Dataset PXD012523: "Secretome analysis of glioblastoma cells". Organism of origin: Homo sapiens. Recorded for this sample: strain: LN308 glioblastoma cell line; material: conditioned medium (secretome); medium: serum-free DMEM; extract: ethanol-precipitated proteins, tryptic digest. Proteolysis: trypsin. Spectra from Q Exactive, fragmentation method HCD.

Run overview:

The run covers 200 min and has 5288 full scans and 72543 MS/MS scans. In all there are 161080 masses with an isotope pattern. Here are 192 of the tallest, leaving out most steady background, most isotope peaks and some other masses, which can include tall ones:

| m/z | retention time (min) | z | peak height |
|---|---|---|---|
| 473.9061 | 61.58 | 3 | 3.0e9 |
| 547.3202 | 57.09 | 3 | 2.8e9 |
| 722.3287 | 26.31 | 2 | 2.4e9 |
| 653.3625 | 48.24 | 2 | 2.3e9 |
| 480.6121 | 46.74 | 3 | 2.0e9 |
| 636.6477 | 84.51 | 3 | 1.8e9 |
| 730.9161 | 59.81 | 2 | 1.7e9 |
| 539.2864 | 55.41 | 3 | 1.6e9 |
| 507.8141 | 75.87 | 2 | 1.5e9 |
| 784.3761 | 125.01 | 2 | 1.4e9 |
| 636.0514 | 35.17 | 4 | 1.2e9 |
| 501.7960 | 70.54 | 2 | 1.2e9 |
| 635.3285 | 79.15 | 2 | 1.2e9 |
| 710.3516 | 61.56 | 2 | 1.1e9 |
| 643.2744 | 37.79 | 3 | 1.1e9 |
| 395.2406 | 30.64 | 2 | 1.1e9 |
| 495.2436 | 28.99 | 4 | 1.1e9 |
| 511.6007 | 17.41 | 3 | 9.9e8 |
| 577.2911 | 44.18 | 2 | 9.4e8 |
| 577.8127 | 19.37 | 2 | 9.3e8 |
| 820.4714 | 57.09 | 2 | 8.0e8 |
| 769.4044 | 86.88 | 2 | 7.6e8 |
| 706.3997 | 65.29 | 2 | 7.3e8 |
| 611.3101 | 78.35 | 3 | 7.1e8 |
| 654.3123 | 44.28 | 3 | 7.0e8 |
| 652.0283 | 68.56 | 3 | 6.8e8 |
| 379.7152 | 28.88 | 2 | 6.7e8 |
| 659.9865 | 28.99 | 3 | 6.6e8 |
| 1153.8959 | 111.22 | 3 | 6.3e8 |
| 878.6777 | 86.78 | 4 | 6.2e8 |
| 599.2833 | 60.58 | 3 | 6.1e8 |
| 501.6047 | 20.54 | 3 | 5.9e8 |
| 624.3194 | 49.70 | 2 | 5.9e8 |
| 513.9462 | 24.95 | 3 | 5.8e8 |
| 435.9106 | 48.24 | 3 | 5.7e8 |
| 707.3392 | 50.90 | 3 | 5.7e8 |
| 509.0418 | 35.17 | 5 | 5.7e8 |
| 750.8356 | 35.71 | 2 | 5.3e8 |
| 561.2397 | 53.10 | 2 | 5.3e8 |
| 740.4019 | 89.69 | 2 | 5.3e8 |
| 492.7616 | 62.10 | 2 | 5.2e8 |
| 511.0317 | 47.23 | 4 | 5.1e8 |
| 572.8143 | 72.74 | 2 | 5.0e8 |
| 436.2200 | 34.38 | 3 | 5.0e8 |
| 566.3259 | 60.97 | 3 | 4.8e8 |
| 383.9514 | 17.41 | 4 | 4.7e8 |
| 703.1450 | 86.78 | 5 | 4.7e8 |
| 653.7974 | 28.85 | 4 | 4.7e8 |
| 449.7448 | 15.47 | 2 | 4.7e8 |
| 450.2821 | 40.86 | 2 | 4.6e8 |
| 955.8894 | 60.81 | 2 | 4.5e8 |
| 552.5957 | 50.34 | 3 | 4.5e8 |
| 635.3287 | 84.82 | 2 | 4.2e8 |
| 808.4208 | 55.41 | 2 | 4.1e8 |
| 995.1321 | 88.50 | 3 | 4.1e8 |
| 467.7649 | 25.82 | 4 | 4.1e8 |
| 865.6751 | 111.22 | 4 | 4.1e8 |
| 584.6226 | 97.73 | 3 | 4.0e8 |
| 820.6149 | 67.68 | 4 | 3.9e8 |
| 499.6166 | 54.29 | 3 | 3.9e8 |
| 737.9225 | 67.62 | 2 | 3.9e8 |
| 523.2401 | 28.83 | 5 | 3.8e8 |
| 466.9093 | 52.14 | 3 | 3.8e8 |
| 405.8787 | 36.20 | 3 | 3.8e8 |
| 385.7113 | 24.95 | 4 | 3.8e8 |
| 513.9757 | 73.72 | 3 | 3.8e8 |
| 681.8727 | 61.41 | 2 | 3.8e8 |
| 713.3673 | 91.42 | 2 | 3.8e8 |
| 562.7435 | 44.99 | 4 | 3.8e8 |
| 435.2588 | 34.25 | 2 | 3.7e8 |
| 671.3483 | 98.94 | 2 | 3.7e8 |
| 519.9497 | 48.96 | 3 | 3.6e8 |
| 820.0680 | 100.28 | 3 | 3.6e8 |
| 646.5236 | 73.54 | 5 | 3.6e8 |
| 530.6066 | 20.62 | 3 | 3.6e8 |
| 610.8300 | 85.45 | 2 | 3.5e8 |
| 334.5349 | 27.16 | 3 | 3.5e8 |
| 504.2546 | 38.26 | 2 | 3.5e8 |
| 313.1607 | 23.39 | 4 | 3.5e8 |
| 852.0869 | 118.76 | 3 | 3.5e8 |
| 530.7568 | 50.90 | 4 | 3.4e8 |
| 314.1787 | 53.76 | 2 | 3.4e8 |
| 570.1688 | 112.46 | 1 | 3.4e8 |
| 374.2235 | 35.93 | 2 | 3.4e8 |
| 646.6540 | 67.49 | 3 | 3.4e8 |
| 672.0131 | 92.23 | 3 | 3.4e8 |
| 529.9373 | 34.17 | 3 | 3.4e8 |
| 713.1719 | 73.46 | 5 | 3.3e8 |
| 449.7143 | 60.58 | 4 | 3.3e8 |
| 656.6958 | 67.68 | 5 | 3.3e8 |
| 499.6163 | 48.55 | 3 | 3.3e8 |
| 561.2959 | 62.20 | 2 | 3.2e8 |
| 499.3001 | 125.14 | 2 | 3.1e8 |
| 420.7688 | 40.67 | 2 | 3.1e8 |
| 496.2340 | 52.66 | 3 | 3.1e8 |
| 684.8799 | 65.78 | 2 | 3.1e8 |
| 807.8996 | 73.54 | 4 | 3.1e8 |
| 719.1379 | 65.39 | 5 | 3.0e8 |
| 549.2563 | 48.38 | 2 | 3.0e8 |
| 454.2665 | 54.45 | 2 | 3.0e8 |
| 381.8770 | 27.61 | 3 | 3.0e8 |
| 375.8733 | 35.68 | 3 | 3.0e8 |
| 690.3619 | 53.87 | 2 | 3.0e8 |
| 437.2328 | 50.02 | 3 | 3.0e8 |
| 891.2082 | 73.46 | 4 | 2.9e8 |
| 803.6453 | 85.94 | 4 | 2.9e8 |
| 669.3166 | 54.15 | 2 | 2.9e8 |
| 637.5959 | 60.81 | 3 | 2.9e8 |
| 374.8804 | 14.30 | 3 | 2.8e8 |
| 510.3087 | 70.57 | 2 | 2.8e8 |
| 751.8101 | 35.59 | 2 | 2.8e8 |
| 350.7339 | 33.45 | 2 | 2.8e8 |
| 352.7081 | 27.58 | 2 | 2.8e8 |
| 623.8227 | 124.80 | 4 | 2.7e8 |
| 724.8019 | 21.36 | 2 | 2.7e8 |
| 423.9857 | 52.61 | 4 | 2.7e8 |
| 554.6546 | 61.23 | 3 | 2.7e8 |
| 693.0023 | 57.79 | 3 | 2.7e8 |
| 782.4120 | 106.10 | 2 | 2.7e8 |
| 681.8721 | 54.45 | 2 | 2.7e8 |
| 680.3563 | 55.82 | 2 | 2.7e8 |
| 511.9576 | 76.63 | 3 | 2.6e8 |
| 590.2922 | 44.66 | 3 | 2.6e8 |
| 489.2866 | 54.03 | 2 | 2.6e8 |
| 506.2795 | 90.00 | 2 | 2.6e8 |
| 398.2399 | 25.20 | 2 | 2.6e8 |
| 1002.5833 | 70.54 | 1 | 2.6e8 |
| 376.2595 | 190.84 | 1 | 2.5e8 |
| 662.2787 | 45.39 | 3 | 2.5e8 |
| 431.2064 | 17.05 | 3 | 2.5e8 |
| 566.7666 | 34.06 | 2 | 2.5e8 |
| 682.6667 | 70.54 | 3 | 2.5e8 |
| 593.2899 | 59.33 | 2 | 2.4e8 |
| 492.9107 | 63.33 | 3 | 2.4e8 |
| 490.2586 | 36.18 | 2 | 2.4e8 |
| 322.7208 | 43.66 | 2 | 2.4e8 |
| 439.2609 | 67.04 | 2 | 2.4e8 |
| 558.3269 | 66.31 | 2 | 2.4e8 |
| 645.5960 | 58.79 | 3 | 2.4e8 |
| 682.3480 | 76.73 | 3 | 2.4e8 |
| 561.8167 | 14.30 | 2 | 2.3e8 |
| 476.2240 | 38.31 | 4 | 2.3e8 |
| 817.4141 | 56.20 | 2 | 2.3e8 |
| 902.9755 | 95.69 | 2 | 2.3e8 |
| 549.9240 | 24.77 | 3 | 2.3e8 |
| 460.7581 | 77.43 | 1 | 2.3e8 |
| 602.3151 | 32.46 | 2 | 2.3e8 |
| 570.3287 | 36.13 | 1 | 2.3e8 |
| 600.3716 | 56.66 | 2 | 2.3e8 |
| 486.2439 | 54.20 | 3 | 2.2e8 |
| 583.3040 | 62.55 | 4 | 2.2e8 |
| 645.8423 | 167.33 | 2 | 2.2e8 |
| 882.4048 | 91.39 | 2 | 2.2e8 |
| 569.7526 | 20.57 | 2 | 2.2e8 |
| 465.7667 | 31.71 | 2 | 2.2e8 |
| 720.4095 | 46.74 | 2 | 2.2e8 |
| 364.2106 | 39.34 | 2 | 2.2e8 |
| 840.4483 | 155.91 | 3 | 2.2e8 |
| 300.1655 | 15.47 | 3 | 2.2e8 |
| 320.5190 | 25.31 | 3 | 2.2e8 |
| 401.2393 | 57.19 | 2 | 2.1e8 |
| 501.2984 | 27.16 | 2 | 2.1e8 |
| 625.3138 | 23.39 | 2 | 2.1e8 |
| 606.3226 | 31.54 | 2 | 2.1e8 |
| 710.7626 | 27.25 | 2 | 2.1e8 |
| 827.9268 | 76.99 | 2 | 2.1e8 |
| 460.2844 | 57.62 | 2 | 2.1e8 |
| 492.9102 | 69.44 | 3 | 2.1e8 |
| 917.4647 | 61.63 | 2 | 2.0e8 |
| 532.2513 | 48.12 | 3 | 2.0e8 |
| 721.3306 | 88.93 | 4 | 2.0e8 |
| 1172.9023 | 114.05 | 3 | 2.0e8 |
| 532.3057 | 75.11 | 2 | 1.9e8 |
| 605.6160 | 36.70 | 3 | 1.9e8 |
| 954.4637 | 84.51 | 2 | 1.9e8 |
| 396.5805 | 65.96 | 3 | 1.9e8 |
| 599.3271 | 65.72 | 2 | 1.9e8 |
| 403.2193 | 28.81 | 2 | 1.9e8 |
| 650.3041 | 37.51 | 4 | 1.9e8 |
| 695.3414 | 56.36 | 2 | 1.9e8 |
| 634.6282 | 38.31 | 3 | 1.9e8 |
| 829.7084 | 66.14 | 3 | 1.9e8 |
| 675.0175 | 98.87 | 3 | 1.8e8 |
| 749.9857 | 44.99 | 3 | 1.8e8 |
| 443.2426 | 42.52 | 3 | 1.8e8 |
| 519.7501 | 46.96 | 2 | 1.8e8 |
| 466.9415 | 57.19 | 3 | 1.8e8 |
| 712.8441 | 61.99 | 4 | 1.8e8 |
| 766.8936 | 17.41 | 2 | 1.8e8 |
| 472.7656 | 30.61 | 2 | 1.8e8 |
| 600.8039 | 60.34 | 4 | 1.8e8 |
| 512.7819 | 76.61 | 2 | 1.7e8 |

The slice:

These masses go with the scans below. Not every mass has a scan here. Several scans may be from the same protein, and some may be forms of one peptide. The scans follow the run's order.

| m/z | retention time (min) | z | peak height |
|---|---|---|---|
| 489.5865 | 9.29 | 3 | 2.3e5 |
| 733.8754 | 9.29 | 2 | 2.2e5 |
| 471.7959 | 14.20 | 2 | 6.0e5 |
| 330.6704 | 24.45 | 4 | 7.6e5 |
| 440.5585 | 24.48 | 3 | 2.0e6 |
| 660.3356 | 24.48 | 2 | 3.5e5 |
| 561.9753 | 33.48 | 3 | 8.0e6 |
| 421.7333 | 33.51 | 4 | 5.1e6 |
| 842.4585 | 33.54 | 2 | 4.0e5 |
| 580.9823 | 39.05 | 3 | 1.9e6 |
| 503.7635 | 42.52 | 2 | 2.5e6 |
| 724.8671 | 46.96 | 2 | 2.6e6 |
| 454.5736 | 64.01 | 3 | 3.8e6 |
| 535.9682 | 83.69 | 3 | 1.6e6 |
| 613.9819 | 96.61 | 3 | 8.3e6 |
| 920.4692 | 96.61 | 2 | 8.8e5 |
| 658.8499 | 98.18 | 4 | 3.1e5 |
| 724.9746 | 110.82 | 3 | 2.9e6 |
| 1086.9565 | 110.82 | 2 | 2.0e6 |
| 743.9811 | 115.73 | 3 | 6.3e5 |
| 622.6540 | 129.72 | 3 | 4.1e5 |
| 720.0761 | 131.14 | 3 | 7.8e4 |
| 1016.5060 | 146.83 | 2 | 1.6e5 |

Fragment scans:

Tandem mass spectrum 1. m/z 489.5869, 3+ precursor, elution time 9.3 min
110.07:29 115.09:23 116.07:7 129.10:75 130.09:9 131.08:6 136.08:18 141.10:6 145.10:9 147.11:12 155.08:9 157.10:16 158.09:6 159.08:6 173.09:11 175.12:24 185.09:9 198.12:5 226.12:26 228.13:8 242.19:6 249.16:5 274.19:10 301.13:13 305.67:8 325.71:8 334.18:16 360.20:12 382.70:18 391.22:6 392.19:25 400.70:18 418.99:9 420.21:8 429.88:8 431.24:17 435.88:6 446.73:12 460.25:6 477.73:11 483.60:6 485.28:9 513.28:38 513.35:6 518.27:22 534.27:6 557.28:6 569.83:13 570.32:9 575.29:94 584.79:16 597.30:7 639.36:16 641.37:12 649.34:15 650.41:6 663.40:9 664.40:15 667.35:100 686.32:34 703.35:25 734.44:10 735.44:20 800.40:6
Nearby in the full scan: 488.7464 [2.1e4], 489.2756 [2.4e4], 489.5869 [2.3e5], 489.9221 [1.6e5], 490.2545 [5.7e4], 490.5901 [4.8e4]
Sequences that fit: {"GLRGEPGPQGSAGQR": "99%"}
From: EMI domain-containing protein 1 (EMID1, Q96A84)
Peak annotations:
131.08 → internal SA-28
155.08 → internal PG
158.09 → y1-17
159.08 → internal SA
175.12 → y1
198.12 → internal PQ-28
226.12 → internal PQ
305.67 → b6^2
334.18 → b7^2
360.20 → y3
382.70 → b8^2
392.19 → y8-17^2
400.70 → y8^2
420.21 → y9-18^2
431.24 → y4
446.73 → b9^2
485.28 → a5
513.28 → b5
518.27 → y5
557.28 → y6-18
575.29 → y6
639.36 → a7
649.34 → b7-18
667.35 → b7
686.32 → y7-17
703.35 → y7
800.40 → y8

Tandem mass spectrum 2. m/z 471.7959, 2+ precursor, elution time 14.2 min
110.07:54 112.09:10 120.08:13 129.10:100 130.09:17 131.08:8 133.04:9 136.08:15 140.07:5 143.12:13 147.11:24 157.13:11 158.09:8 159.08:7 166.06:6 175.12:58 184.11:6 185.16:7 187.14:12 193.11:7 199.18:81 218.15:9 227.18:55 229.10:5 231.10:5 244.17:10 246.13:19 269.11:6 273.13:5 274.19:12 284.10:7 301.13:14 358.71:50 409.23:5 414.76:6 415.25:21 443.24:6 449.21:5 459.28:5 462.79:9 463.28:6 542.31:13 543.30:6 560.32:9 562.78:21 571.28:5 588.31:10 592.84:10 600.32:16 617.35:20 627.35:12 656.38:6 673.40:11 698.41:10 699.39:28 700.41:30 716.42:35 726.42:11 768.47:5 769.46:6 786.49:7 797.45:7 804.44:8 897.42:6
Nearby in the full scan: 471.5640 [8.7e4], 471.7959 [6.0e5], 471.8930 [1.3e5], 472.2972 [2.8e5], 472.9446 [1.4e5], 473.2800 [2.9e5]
Sequences that fit: {"LIVGTAGRR": "99%"}
From: Mitotic checkpoint protein BUB3 (BUB3, O43684)
Peak annotations:
112.09 → immonium R-17
131.08 → internal GT-28
158.09 → y1-17
159.08 → internal GT
175.12 → y1
199.18 → a2
227.18 → b2
358.71 → y7^2
415.25 → y8^2
459.28 → y4
462.79 → precursor-18^2
463.28 → precursor-17^2
543.30 → y5-17
560.32 → y5
600.32 → y6-17
617.35 → y6
699.39 → y7-17
716.42 → y7
768.47 → b8

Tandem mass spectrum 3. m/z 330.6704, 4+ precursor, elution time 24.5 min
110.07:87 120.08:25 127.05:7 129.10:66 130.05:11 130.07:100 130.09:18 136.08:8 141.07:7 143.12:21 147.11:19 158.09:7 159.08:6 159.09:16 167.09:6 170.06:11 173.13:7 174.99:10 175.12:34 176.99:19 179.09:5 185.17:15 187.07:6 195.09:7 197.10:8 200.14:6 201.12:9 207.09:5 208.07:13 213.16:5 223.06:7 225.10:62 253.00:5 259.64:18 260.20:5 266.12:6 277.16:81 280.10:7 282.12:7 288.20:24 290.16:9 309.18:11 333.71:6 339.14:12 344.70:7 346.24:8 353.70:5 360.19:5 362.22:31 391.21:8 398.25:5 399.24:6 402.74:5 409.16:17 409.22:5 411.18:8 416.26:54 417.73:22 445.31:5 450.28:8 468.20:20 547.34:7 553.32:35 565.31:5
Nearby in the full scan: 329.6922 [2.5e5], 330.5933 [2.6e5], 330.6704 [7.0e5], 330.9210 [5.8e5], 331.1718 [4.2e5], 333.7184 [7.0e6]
Sequences that fit: {"SHWGEGLHQLR": "99%"}
From: EMI domain-containing protein 1 (EMID1, Q96A84)
Peak annotations:
110.07 → immonium H
158.09 → y1-17
159.08 → internal GE-28
159.09 → immonium W
175.12 → y1
187.07 → internal GE
197.10 → a2
207.09 → b2-18
225.10 → b2
266.12 → internal HQ
277.16 → y4^2
288.20 → y2
333.71 → y5^2
353.70 → y6-17^2
362.22 → y6^2
398.25 → y3-18
399.24 → y3-17
411.18 → b3
416.26 → y3
417.73 → y7-18^2
468.20 → b4
553.32 → y4

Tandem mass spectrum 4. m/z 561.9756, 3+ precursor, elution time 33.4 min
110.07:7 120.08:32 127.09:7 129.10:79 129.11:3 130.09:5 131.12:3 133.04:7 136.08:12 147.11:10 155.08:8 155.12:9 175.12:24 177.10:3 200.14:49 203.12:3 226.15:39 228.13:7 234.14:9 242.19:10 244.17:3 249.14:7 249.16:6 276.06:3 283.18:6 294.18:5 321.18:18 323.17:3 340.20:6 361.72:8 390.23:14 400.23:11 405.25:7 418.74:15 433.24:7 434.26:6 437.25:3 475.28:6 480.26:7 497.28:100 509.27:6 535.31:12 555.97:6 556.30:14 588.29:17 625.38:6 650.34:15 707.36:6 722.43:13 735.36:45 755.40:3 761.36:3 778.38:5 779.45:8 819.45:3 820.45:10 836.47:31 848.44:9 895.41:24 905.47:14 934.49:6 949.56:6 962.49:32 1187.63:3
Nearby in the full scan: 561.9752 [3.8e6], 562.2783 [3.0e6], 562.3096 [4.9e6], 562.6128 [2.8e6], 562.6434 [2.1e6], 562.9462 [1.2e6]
Sequences that fit: {"RLC[Carbamidomethyl]GTFLGGPKPPQR": "99%"}
From: Cathepsin B (CTSB, P07858)
Peak annotations:
120.08 → immonium F
127.09 → b2-17^2
129.11 → a1
133.04 → immonium C(cam)
155.08 → internal GP
175.12 → y1
226.15 → internal PK
228.13 → internal LGG
249.14 → y4^2
283.18 → internal GPK
323.17 → internal PPQ
340.20 → internal GGPK
361.72 → y6^2
390.23 → y7^2
400.23 → y3
418.74 → y8^2
475.28 → y9^2
480.26 → y4-17
497.28 → y4
555.97 → precursor-18^3
556.30 → precursor-17^3
588.29 → b5
625.38 → y5
707.36 → a6
722.43 → y6
735.36 → b6
755.40 → b14^2
779.45 → y7
819.45 → y8-17
820.45 → a7
836.47 → y8
848.44 → b7
905.47 → b8
934.49 → a9
949.56 → y9
962.49 → b9
1187.63 → b11

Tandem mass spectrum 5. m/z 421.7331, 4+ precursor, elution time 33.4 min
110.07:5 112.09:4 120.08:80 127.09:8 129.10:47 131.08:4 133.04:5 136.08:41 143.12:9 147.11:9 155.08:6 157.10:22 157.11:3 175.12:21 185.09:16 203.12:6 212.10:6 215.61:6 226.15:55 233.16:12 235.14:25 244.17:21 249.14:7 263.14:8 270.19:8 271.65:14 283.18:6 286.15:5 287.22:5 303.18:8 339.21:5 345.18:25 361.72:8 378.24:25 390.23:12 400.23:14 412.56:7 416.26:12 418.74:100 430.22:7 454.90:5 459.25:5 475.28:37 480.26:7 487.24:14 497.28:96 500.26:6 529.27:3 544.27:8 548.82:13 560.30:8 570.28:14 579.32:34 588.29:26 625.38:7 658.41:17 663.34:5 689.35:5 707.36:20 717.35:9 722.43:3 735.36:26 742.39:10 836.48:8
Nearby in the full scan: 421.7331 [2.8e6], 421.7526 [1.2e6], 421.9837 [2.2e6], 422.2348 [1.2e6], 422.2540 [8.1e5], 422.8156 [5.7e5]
Same neutral mass as scan 4, at another charge and at about the same time. Shared peaks include scan 4's y4^2, y5, y6, y6^2, y7^2, y8, y8^2 and y9^2.
Sequences that fit: {"RLC[Carbamidomethyl]GTFLGGPKPPQR": "99%"}
From: Cathepsin B (CTSB, P07858)
Peak annotations:
112.09 → immonium R-17
120.08 → immonium F
127.09 → b2-17^2
133.04 → immonium C(cam)
155.08 → internal GP
157.11 → y1-18
175.12 → y1
212.10 → internal GGP
215.61 → b3^2
226.15 → internal PK
249.14 → y4^2
270.19 → b2
283.18 → internal GPK
286.15 → y2-17
303.18 → y2
361.72 → y6^2
390.23 → y7^2
400.23 → y3
418.74 → y8^2
430.22 → b3
459.25 → a4
475.28 → y9^2
480.26 → y4-17
487.24 → b4
497.28 → y4
548.82 → y10^2
560.30 → a5
570.28 → b5-18
588.29 → b5
625.38 → y5
707.36 → a6
717.35 → b6-18
722.43 → y6
735.36 → b6
836.48 → y8

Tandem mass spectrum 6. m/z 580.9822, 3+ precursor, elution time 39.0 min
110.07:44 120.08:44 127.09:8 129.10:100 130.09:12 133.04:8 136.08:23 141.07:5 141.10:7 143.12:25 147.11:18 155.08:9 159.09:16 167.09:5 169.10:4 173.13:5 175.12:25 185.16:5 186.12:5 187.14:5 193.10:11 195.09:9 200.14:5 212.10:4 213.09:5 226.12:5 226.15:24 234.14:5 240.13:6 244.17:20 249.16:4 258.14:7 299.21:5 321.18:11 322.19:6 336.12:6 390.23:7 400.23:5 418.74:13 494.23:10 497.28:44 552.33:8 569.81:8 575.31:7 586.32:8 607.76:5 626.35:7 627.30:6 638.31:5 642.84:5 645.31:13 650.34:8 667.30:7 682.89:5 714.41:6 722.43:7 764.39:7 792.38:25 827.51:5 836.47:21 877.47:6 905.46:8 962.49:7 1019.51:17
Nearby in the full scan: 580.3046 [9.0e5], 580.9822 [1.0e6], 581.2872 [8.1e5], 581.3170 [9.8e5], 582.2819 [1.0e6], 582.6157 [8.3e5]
Sequences that fit: {"[Carbamidomethyl]-RLC[Carbamidomethyl]GTFLGGPKPPQR": "45%", "anything else": "55%"}
From: Cathepsin B (CTSB, P07858), if the peptide is right
Peak annotations:
120.08 → immonium F
133.04 → immonium C(cam)
175.12 → y1
212.10 → internal GGP
390.23 → y7^2
400.23 → y3
418.74 → y8^2
497.28 → y4
575.31 → precursor-17^3
627.30 → b5-18
645.31 → b5
722.43 → y6
764.39 → a6
792.38 → b6
836.47 → y8
877.47 → a7
905.46 → b7
962.49 → b8
1019.51 → b9

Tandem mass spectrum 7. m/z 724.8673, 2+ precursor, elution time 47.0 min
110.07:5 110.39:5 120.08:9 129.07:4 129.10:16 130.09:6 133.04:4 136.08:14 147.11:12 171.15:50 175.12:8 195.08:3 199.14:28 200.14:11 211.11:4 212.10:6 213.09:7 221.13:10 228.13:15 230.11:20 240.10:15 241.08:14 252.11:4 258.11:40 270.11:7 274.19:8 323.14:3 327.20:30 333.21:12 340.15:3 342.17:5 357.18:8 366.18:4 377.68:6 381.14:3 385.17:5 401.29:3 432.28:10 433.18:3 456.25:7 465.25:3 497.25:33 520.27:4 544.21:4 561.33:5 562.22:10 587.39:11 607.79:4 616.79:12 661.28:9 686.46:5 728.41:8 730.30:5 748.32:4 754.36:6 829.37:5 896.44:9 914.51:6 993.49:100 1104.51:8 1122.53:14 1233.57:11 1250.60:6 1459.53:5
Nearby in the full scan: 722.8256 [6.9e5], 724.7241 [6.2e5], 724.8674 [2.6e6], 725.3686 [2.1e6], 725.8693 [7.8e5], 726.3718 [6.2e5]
Sequences that fit: unknown

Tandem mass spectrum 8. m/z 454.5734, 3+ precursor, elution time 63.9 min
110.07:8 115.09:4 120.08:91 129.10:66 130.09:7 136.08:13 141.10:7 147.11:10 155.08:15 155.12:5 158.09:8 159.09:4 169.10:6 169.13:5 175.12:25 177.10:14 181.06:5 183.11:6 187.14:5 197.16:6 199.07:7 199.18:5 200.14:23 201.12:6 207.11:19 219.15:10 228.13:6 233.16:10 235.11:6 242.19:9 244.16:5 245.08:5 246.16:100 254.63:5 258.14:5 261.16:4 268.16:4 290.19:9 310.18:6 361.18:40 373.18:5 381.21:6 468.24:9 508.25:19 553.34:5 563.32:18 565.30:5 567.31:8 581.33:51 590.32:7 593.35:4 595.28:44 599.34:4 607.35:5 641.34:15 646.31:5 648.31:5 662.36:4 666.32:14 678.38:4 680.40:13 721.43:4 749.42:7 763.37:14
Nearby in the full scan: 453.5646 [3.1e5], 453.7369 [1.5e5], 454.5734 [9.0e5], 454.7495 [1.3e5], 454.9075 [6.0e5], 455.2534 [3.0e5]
Sequences that fit: {"EDLKLPASFDAR": "99%"}
From: Cathepsin B (CTSB, P07858)
Peak annotations:
120.08 → immonium F
141.10 → internal PA-28
158.09 → y1-17
169.10 → internal PA
175.12 → y1
207.11 → internal SF-28
235.11 → internal SF
242.19 → internal LK
245.08 → b2
246.16 → y2
254.63 → y4^2
361.18 → y3
373.18 → y7-18^2
468.24 → b4-18
508.25 → y4
581.33 → b5-18
595.28 → y5
599.34 → b5
648.31 → y6-18
666.32 → y6
678.38 → b6-18
749.42 → b7-18
763.37 → y7

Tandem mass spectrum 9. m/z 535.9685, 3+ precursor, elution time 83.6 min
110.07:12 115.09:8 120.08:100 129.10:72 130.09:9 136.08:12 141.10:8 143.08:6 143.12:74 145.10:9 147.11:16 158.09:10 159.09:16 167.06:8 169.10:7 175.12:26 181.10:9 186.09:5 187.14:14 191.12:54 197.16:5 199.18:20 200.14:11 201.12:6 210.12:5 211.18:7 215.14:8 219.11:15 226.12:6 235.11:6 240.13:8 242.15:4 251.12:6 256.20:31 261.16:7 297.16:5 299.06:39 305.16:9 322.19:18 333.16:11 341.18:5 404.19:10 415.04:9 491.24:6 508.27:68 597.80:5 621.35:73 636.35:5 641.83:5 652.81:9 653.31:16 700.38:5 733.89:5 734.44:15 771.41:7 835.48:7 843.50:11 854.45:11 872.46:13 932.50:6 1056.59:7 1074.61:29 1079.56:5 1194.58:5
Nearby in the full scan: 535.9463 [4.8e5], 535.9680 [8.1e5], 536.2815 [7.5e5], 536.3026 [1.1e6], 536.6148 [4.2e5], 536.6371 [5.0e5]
Sequences that fit: {"AFNAKPAATIIWFR": "99%"}
From: Kin of IRRE-like protein 1 (KIRREL1, Q96J84)
Peak annotations:
115.09 → internal AA-28
120.08 → immonium F
141.10 → internal PA-28
143.08 → internal AA
158.09 → y1-17
159.09 → immonium W
169.10 → internal PA
175.12 → y1
186.09 → internal NA
187.14 → internal TI-28
191.12 → a2
200.14 → internal AK
215.14 → internal TI
219.11 → b2
240.13 → internal PAA
305.16 → a3
322.19 → y2
333.16 → b3
341.18 → internal PAAT
404.19 → b4
491.24 → y3-17
508.27 → y3
621.35 → y4
700.38 → b7
734.44 → y5
771.41 → b8
835.48 → y6
854.45 → b9-18
872.46 → b9
1056.59 → y9-18
1074.61 → y9

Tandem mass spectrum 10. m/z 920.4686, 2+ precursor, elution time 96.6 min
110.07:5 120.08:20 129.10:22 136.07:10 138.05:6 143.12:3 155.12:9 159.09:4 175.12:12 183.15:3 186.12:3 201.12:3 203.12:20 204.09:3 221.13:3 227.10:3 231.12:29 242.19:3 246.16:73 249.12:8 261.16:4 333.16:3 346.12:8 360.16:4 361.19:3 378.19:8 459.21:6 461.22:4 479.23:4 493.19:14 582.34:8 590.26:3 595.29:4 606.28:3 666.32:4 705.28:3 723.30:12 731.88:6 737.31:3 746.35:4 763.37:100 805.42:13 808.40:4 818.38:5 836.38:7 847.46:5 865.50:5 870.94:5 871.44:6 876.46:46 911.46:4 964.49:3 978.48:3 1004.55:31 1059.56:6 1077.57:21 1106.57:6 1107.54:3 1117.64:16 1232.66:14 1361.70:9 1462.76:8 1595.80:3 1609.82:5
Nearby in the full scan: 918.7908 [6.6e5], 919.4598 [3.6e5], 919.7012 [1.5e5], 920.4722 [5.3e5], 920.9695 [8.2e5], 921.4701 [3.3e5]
Compared with scan 8, the neutral mass is about 478.22 Da heavier. Shared peaks include scan 8's y1, y2, y3, y5, y6 and y7. Shifted by that mass: that scan's b2 to 723.30 (b6 here), b5 to 1077.57 (b9 here).
Sequences that fit: {"VMFTEDLKLPASFDAR": "99%"}
From: Cathepsin B (CTSB, P07858)
Peak annotations:
120.08 → immonium F
175.12 → y1
203.12 → a2
221.13 → internal FT-28
231.12 → b2
242.19 → internal LK
246.16 → y2
249.12 → internal FT
346.12 → internal TED
361.19 → y3
378.19 → b3
459.21 → internal TEDL
461.22 → b4-18
479.23 → b4
493.19 → internal FTED
590.26 → b5-18
595.29 → y5
666.32 → y6
723.30 → b6
731.88 → y13^2
746.35 → y7-17
763.37 → y7
805.42 → y14^2
808.40 → a7
818.38 → b7-18
836.38 → b7
870.94 → y15^2
871.44 → y15^2 isotope
876.46 → y8
911.46 → precursor-18^2
1004.55 → y9
1059.56 → b9-18
1077.57 → b9
1117.64 → y10
1232.66 → y11
1361.70 → y12
1462.76 → y13
1609.82 → y14

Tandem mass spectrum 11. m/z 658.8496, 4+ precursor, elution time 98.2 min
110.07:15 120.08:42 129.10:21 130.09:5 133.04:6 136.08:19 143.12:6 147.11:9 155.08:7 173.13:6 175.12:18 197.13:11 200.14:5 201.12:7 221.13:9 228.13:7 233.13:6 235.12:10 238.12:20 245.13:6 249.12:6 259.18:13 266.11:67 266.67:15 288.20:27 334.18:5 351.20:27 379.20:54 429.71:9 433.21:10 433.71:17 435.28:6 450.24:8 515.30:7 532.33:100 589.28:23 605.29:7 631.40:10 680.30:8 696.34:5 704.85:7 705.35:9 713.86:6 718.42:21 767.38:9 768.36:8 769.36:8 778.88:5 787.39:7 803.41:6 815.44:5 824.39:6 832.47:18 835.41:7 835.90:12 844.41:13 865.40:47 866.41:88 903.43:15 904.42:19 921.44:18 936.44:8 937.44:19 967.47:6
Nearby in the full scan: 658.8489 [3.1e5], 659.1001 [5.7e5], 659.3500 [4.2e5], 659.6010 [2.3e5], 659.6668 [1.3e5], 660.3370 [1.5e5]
Sequences that fit: {"QIHGEQLDPHVTAFNLNSVPFIR": "99%"}
From: Oncostatin-M-specific receptor subunit beta (OSMR, Q99650)
Peak annotations:
110.07 → immonium H
120.08 → immonium F
173.13 → internal VT-28
175.12 → y1
197.13 → internal VP
200.14 → internal NL-28
201.12 → internal VT
228.13 → internal NL
235.12 → internal PH
245.13 → internal PF
266.67 → y4^2
288.20 → y2
351.20 → y6-17^2
435.28 → y3
515.30 → y4-17
532.33 → y4
631.40 → y5
704.85 → b13-18^2
705.35 → b13-17^2
713.86 → b13^2
718.42 → y6
778.88 → b14-17^2
787.39 → b14^2
815.44 → y7-17
832.47 → y7
835.41 → b15-18^2
835.90 → b15-17^2
844.41 → b15^2
903.43 → b8-18
904.42 → b8-17
921.44 → b8

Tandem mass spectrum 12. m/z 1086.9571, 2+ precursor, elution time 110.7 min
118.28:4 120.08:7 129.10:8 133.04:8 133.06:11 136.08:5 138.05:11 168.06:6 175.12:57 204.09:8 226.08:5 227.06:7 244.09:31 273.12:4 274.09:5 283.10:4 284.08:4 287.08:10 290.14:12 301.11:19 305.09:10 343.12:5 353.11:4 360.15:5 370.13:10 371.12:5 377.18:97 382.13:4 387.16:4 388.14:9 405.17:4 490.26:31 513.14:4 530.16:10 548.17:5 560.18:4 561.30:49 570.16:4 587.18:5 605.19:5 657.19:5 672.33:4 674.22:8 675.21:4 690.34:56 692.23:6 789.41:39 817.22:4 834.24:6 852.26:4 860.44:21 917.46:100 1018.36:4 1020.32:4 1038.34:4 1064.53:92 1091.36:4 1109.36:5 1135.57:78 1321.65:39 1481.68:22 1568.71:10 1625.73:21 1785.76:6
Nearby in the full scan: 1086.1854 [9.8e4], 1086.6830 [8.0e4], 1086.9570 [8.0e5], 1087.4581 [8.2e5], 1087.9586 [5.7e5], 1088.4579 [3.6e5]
Sequences that fit: {"DQGSC[Carbamidomethyl]GSC[Carbamidomethyl]WAFGAVEAISDR": "99%"}
From: Cathepsin B (CTSB, P07858)
Peak annotations:
120.08 → immonium F
133.04 → immonium C(cam)
175.12 → y1
226.08 → b2-18
227.06 → b2-17
244.09 → b2
273.12 → a3
283.10 → b3-18
284.08 → b3-17
287.08 → internal GSC[Carbamidomethyl]-18
290.14 → y2
301.11 → b3
305.09 → internal GSC[Carbamidomethyl]
360.15 → y3-17
370.13 → b4-18
371.12 → b4-17
377.18 → y3
388.14 → b4
490.26 → y4
530.16 → b5-18
548.17 → b5
561.30 → y5
587.18 → b6-18
605.19 → b6
672.33 → y6-18
674.22 → b7-18
690.34 → y6
692.23 → b7
789.41 → y7
834.24 → b8-18
852.26 → b8
860.44 → y8
917.46 → y9
1020.32 → b9-18
1038.34 → b9
1064.53 → y10
1091.36 → b10-18
1109.36 → b10
1135.57 → y11
1321.65 → y12
1481.68 → y13
1568.71 → y14
1625.73 → y15
1785.76 → y16

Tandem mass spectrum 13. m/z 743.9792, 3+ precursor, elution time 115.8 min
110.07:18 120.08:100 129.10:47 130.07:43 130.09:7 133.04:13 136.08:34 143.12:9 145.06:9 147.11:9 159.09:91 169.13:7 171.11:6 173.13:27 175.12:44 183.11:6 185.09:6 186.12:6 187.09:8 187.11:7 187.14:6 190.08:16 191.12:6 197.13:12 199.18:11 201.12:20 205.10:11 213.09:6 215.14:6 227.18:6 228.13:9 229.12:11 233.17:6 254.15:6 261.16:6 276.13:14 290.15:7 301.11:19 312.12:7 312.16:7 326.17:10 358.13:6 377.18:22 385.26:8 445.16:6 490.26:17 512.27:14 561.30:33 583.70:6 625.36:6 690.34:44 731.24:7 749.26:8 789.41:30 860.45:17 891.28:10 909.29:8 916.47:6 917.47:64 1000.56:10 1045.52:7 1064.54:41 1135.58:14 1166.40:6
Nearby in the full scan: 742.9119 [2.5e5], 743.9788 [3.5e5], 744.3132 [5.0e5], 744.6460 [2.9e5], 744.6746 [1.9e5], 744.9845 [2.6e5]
Sequences that fit: {"[Carbamidomethyl]-DQGSC[Carbamidomethyl]GSC[Carbamidomethyl]WAFGAVEAISDR": "45%", "D[Carbamidomethyl]QGSC[Carbamidomethyl]GSC[Carbamidomethyl]WAFGAVEAISDR": "15%", "anything else": "40%"}
These differ only in where the modification sits.
From: Cathepsin B (CTSB, P07858), if the peptide is right
Peak annotations under the best match:
120.08 → immonium F
133.04 → immonium C(cam)
143.12 → internal AV-28
145.06 → a1
159.09 → immonium W
171.11 → internal AV
173.13 → internal IS-28
175.12 → y1
183.11 → internal IS-18
201.12 → internal IS
205.10 → internal FG
228.13 → internal GAV
229.12 → internal VE
276.13 → internal AFG
290.15 → y2
301.11 → b2
358.13 → b3
377.18 → y3
445.16 → b4
490.26 → y4
561.30 → y5
690.34 → y6
731.24 → b7-18
749.26 → b7
789.41 → y7
860.45 → y8
891.28 → b8-18
909.29 → b8
917.47 → y9
1064.54 → y10
1135.58 → y11
1166.40 → b10

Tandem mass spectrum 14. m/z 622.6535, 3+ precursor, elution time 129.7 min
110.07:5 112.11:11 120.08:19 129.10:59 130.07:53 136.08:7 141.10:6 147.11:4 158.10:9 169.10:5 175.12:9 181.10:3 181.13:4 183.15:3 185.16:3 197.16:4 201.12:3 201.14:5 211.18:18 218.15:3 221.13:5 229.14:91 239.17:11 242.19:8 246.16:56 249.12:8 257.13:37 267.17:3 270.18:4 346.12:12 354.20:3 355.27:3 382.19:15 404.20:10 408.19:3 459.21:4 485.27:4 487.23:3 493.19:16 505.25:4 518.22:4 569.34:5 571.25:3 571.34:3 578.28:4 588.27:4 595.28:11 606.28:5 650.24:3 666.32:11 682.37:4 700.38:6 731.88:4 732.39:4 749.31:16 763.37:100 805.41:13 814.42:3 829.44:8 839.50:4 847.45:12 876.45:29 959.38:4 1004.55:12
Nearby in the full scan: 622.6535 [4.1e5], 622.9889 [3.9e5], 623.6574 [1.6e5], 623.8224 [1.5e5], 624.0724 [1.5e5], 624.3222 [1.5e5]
Relative to scan 10, this peptide measures about 26.02 Da heavier. Shared peaks include scan 10's y2, y5, y6, y7, y8, y9, y13^2 and y14^2. Moved by the same mass: that scan's b2 to 257.13, b3 to 404.20, b4 to 505.25, b6 to 749.31.
Sequences that fit: {"[Delta:H(2)C(2)]-VMFTEDLKLPASFDAR": "90%"}
From: Cathepsin B (CTSB, P07858)
Peak annotations:
120.08 → immonium F
141.10 → internal PA-28
169.10 → internal PA
175.12 → y1
181.10 → y3^2
221.13 → internal FT-28
229.14 → a2
242.19 → internal LK
246.16 → y2
249.12 → internal FT
257.13 → b2
346.12 → internal TED
355.27 → internal LKL
382.19 → y7^2
404.20 → b3
459.21 → internal TEDL
487.23 → b4-18
493.19 → internal FTED
505.25 → b4
518.22 → internal PASFD
595.28 → y5
666.32 → y6
731.88 → y13^2
749.31 → b6
763.37 → y7
805.41 → y14^2
876.45 → y8
1004.55 → y9

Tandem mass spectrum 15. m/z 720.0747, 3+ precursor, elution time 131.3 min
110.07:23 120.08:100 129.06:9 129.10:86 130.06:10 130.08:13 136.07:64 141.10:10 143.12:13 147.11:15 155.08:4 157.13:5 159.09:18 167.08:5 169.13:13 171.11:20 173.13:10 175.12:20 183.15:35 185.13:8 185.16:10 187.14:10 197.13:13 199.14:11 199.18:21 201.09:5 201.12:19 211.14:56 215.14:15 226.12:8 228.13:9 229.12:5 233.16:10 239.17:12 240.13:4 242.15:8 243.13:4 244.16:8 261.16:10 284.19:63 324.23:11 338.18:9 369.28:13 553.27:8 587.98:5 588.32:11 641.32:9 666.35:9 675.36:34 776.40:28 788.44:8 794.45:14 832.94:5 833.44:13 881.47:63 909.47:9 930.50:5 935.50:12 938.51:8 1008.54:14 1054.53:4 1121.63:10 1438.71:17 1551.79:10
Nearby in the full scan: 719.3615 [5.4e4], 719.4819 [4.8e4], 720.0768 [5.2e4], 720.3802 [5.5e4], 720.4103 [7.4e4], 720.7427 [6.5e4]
Sequences that fit: {"LGLIPLISDDIVDKLQYSR": "99%"}
From: DNA-directed RNA polymerase II subunit RPB3 (POLR2C, P19387)
Peak annotations:
136.07 → immonium Y
143.12 → a2
171.11 → b2
175.12 → y1
284.19 → b3
324.23 → internal LIP
553.27 → y4
641.32 → internal PLISDD
666.35 → y5
776.40 → y13^2
794.45 → y6
832.94 → y14^2
881.47 → y15^2
909.47 → y7
1008.54 → y8
1121.63 → y9
1438.71 → y12
1551.79 → y13

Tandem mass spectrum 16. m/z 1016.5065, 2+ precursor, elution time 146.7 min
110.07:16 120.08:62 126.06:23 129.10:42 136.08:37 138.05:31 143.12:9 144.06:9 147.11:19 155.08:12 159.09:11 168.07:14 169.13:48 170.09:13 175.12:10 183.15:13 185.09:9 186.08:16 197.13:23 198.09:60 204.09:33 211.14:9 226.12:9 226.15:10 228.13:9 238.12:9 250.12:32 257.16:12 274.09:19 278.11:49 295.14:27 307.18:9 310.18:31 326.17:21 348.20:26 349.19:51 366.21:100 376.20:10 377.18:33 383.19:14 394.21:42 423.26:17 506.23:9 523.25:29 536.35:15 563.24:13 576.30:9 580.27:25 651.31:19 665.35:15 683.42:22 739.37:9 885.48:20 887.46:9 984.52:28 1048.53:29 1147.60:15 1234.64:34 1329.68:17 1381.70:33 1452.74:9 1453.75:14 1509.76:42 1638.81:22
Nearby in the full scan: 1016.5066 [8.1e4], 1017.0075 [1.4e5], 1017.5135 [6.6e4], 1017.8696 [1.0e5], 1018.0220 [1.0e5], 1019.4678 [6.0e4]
Sequences that fit: {"[Delta:H(2)C(2)]-NGPVEGAFSVYSDFLLYK": "60%", "anything else": "40%"}
From: Cathepsin B (CTSB, P07858), if the peptide is right
Peak annotations:
120.08 → immonium F
129.10 → y1-18
136.08 → immonium Y
147.11 → y1
155.08 → internal GP
169.13 → internal PV-28
170.09 → a2
197.13 → internal PV
198.09 → b2
278.11 → b3-17
295.14 → b3
310.18 → y2
326.17 → internal PVE
366.21 → a4
376.20 → b4-18
377.18 → b4-17
383.19 → internal GPVE
394.21 → b4
423.26 → y3
506.23 → b5-17
523.25 → b5
536.35 → y4
563.24 → b6-17
580.27 → b6
651.31 → b7
683.42 → y5
885.48 → y7
1048.53 → y8
1147.60 → y9
1234.64 → y10
1381.70 → y11
1452.74 → y12
1453.75 → y12 isotope
1509.76 → y13
1638.81 → y14

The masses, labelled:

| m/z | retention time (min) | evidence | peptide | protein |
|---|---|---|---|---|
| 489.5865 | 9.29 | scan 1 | GLRGEPGPQGSAGQR | EMID1 |
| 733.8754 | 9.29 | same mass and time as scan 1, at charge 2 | GLRGEPGPQGSAGQR | EMID1 |
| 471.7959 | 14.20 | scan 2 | LIVGTAGRR | BUB3 |
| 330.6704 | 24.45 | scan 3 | SHWGEGLHQLR | EMID1 |
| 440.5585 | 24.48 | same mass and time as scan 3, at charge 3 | SHWGEGLHQLR | EMID1 |
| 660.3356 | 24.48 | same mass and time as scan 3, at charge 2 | SHWGEGLHQLR | EMID1 |
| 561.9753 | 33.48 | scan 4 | RLC[Carbamidomethyl]GTFLGGPKPPQR | CTSB |
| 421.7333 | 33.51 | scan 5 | RLC[Carbamidomethyl]GTFLGGPKPPQR | CTSB |
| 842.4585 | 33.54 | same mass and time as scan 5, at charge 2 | RLC[Carbamidomethyl]GTFLGGPKPPQR | CTSB |
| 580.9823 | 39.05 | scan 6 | [Carbamidomethyl]-RLC[Carbamidomethyl]GTFLGGPKPPQR (only a guess) | CTSB, if the peptide is right |
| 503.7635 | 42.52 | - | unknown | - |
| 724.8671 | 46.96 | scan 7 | unknown | - |
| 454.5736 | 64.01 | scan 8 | EDLKLPASFDAR | CTSB |
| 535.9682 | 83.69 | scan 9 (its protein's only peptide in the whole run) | AFNAKPAATIIWFR | KIRREL1 (rests on one peptide) |
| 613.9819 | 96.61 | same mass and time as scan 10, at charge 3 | VMFTEDLKLPASFDAR | CTSB |
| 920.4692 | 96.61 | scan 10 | VMFTEDLKLPASFDAR | CTSB |
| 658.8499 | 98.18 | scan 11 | QIHGEQLDPHVTAFNLNSVPFIR | OSMR |
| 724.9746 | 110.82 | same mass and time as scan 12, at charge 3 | DQGSC[Carbamidomethyl]GSC[Carbamidomethyl]WAFGAVEAISDR | CTSB |
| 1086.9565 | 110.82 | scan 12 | DQGSC[Carbamidomethyl]GSC[Carbamidomethyl]WAFGAVEAISDR | CTSB |
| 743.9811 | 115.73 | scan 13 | [Carbamidomethyl]-DQGSC[Carbamidomethyl]GSC[Carbamidomethyl]WAFGAVEAISDR (only a guess) | CTSB, if the peptide is right |
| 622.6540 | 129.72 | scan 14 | [Delta:H(2)C(2)]-VMFTEDLKLPASFDAR | CTSB |
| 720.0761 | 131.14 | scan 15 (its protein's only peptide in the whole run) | LGLIPLISDDIVDKLQYSR | POLR2C (rests on one peptide) |
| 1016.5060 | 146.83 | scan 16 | [Delta:H(2)C(2)]-NGPVEGAFSVYSDFLLYK (uncertain) | CTSB, if the peptide is right |

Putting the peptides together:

- Scans 1 and 3: 2 peptides of EMI domain-containing protein 1 (EMID1, Q96A84). These scans cover residues 342-356 and 369-379 of its 441 residues.
- Scans 4, 5, 8, 10, 12 and 14: 4 peptides of Cathepsin B (CTSB, P07858). These scans cover residues 57-87 and 101-120 of its 339 residues. Scans 6, 13 and 16 may belong here too.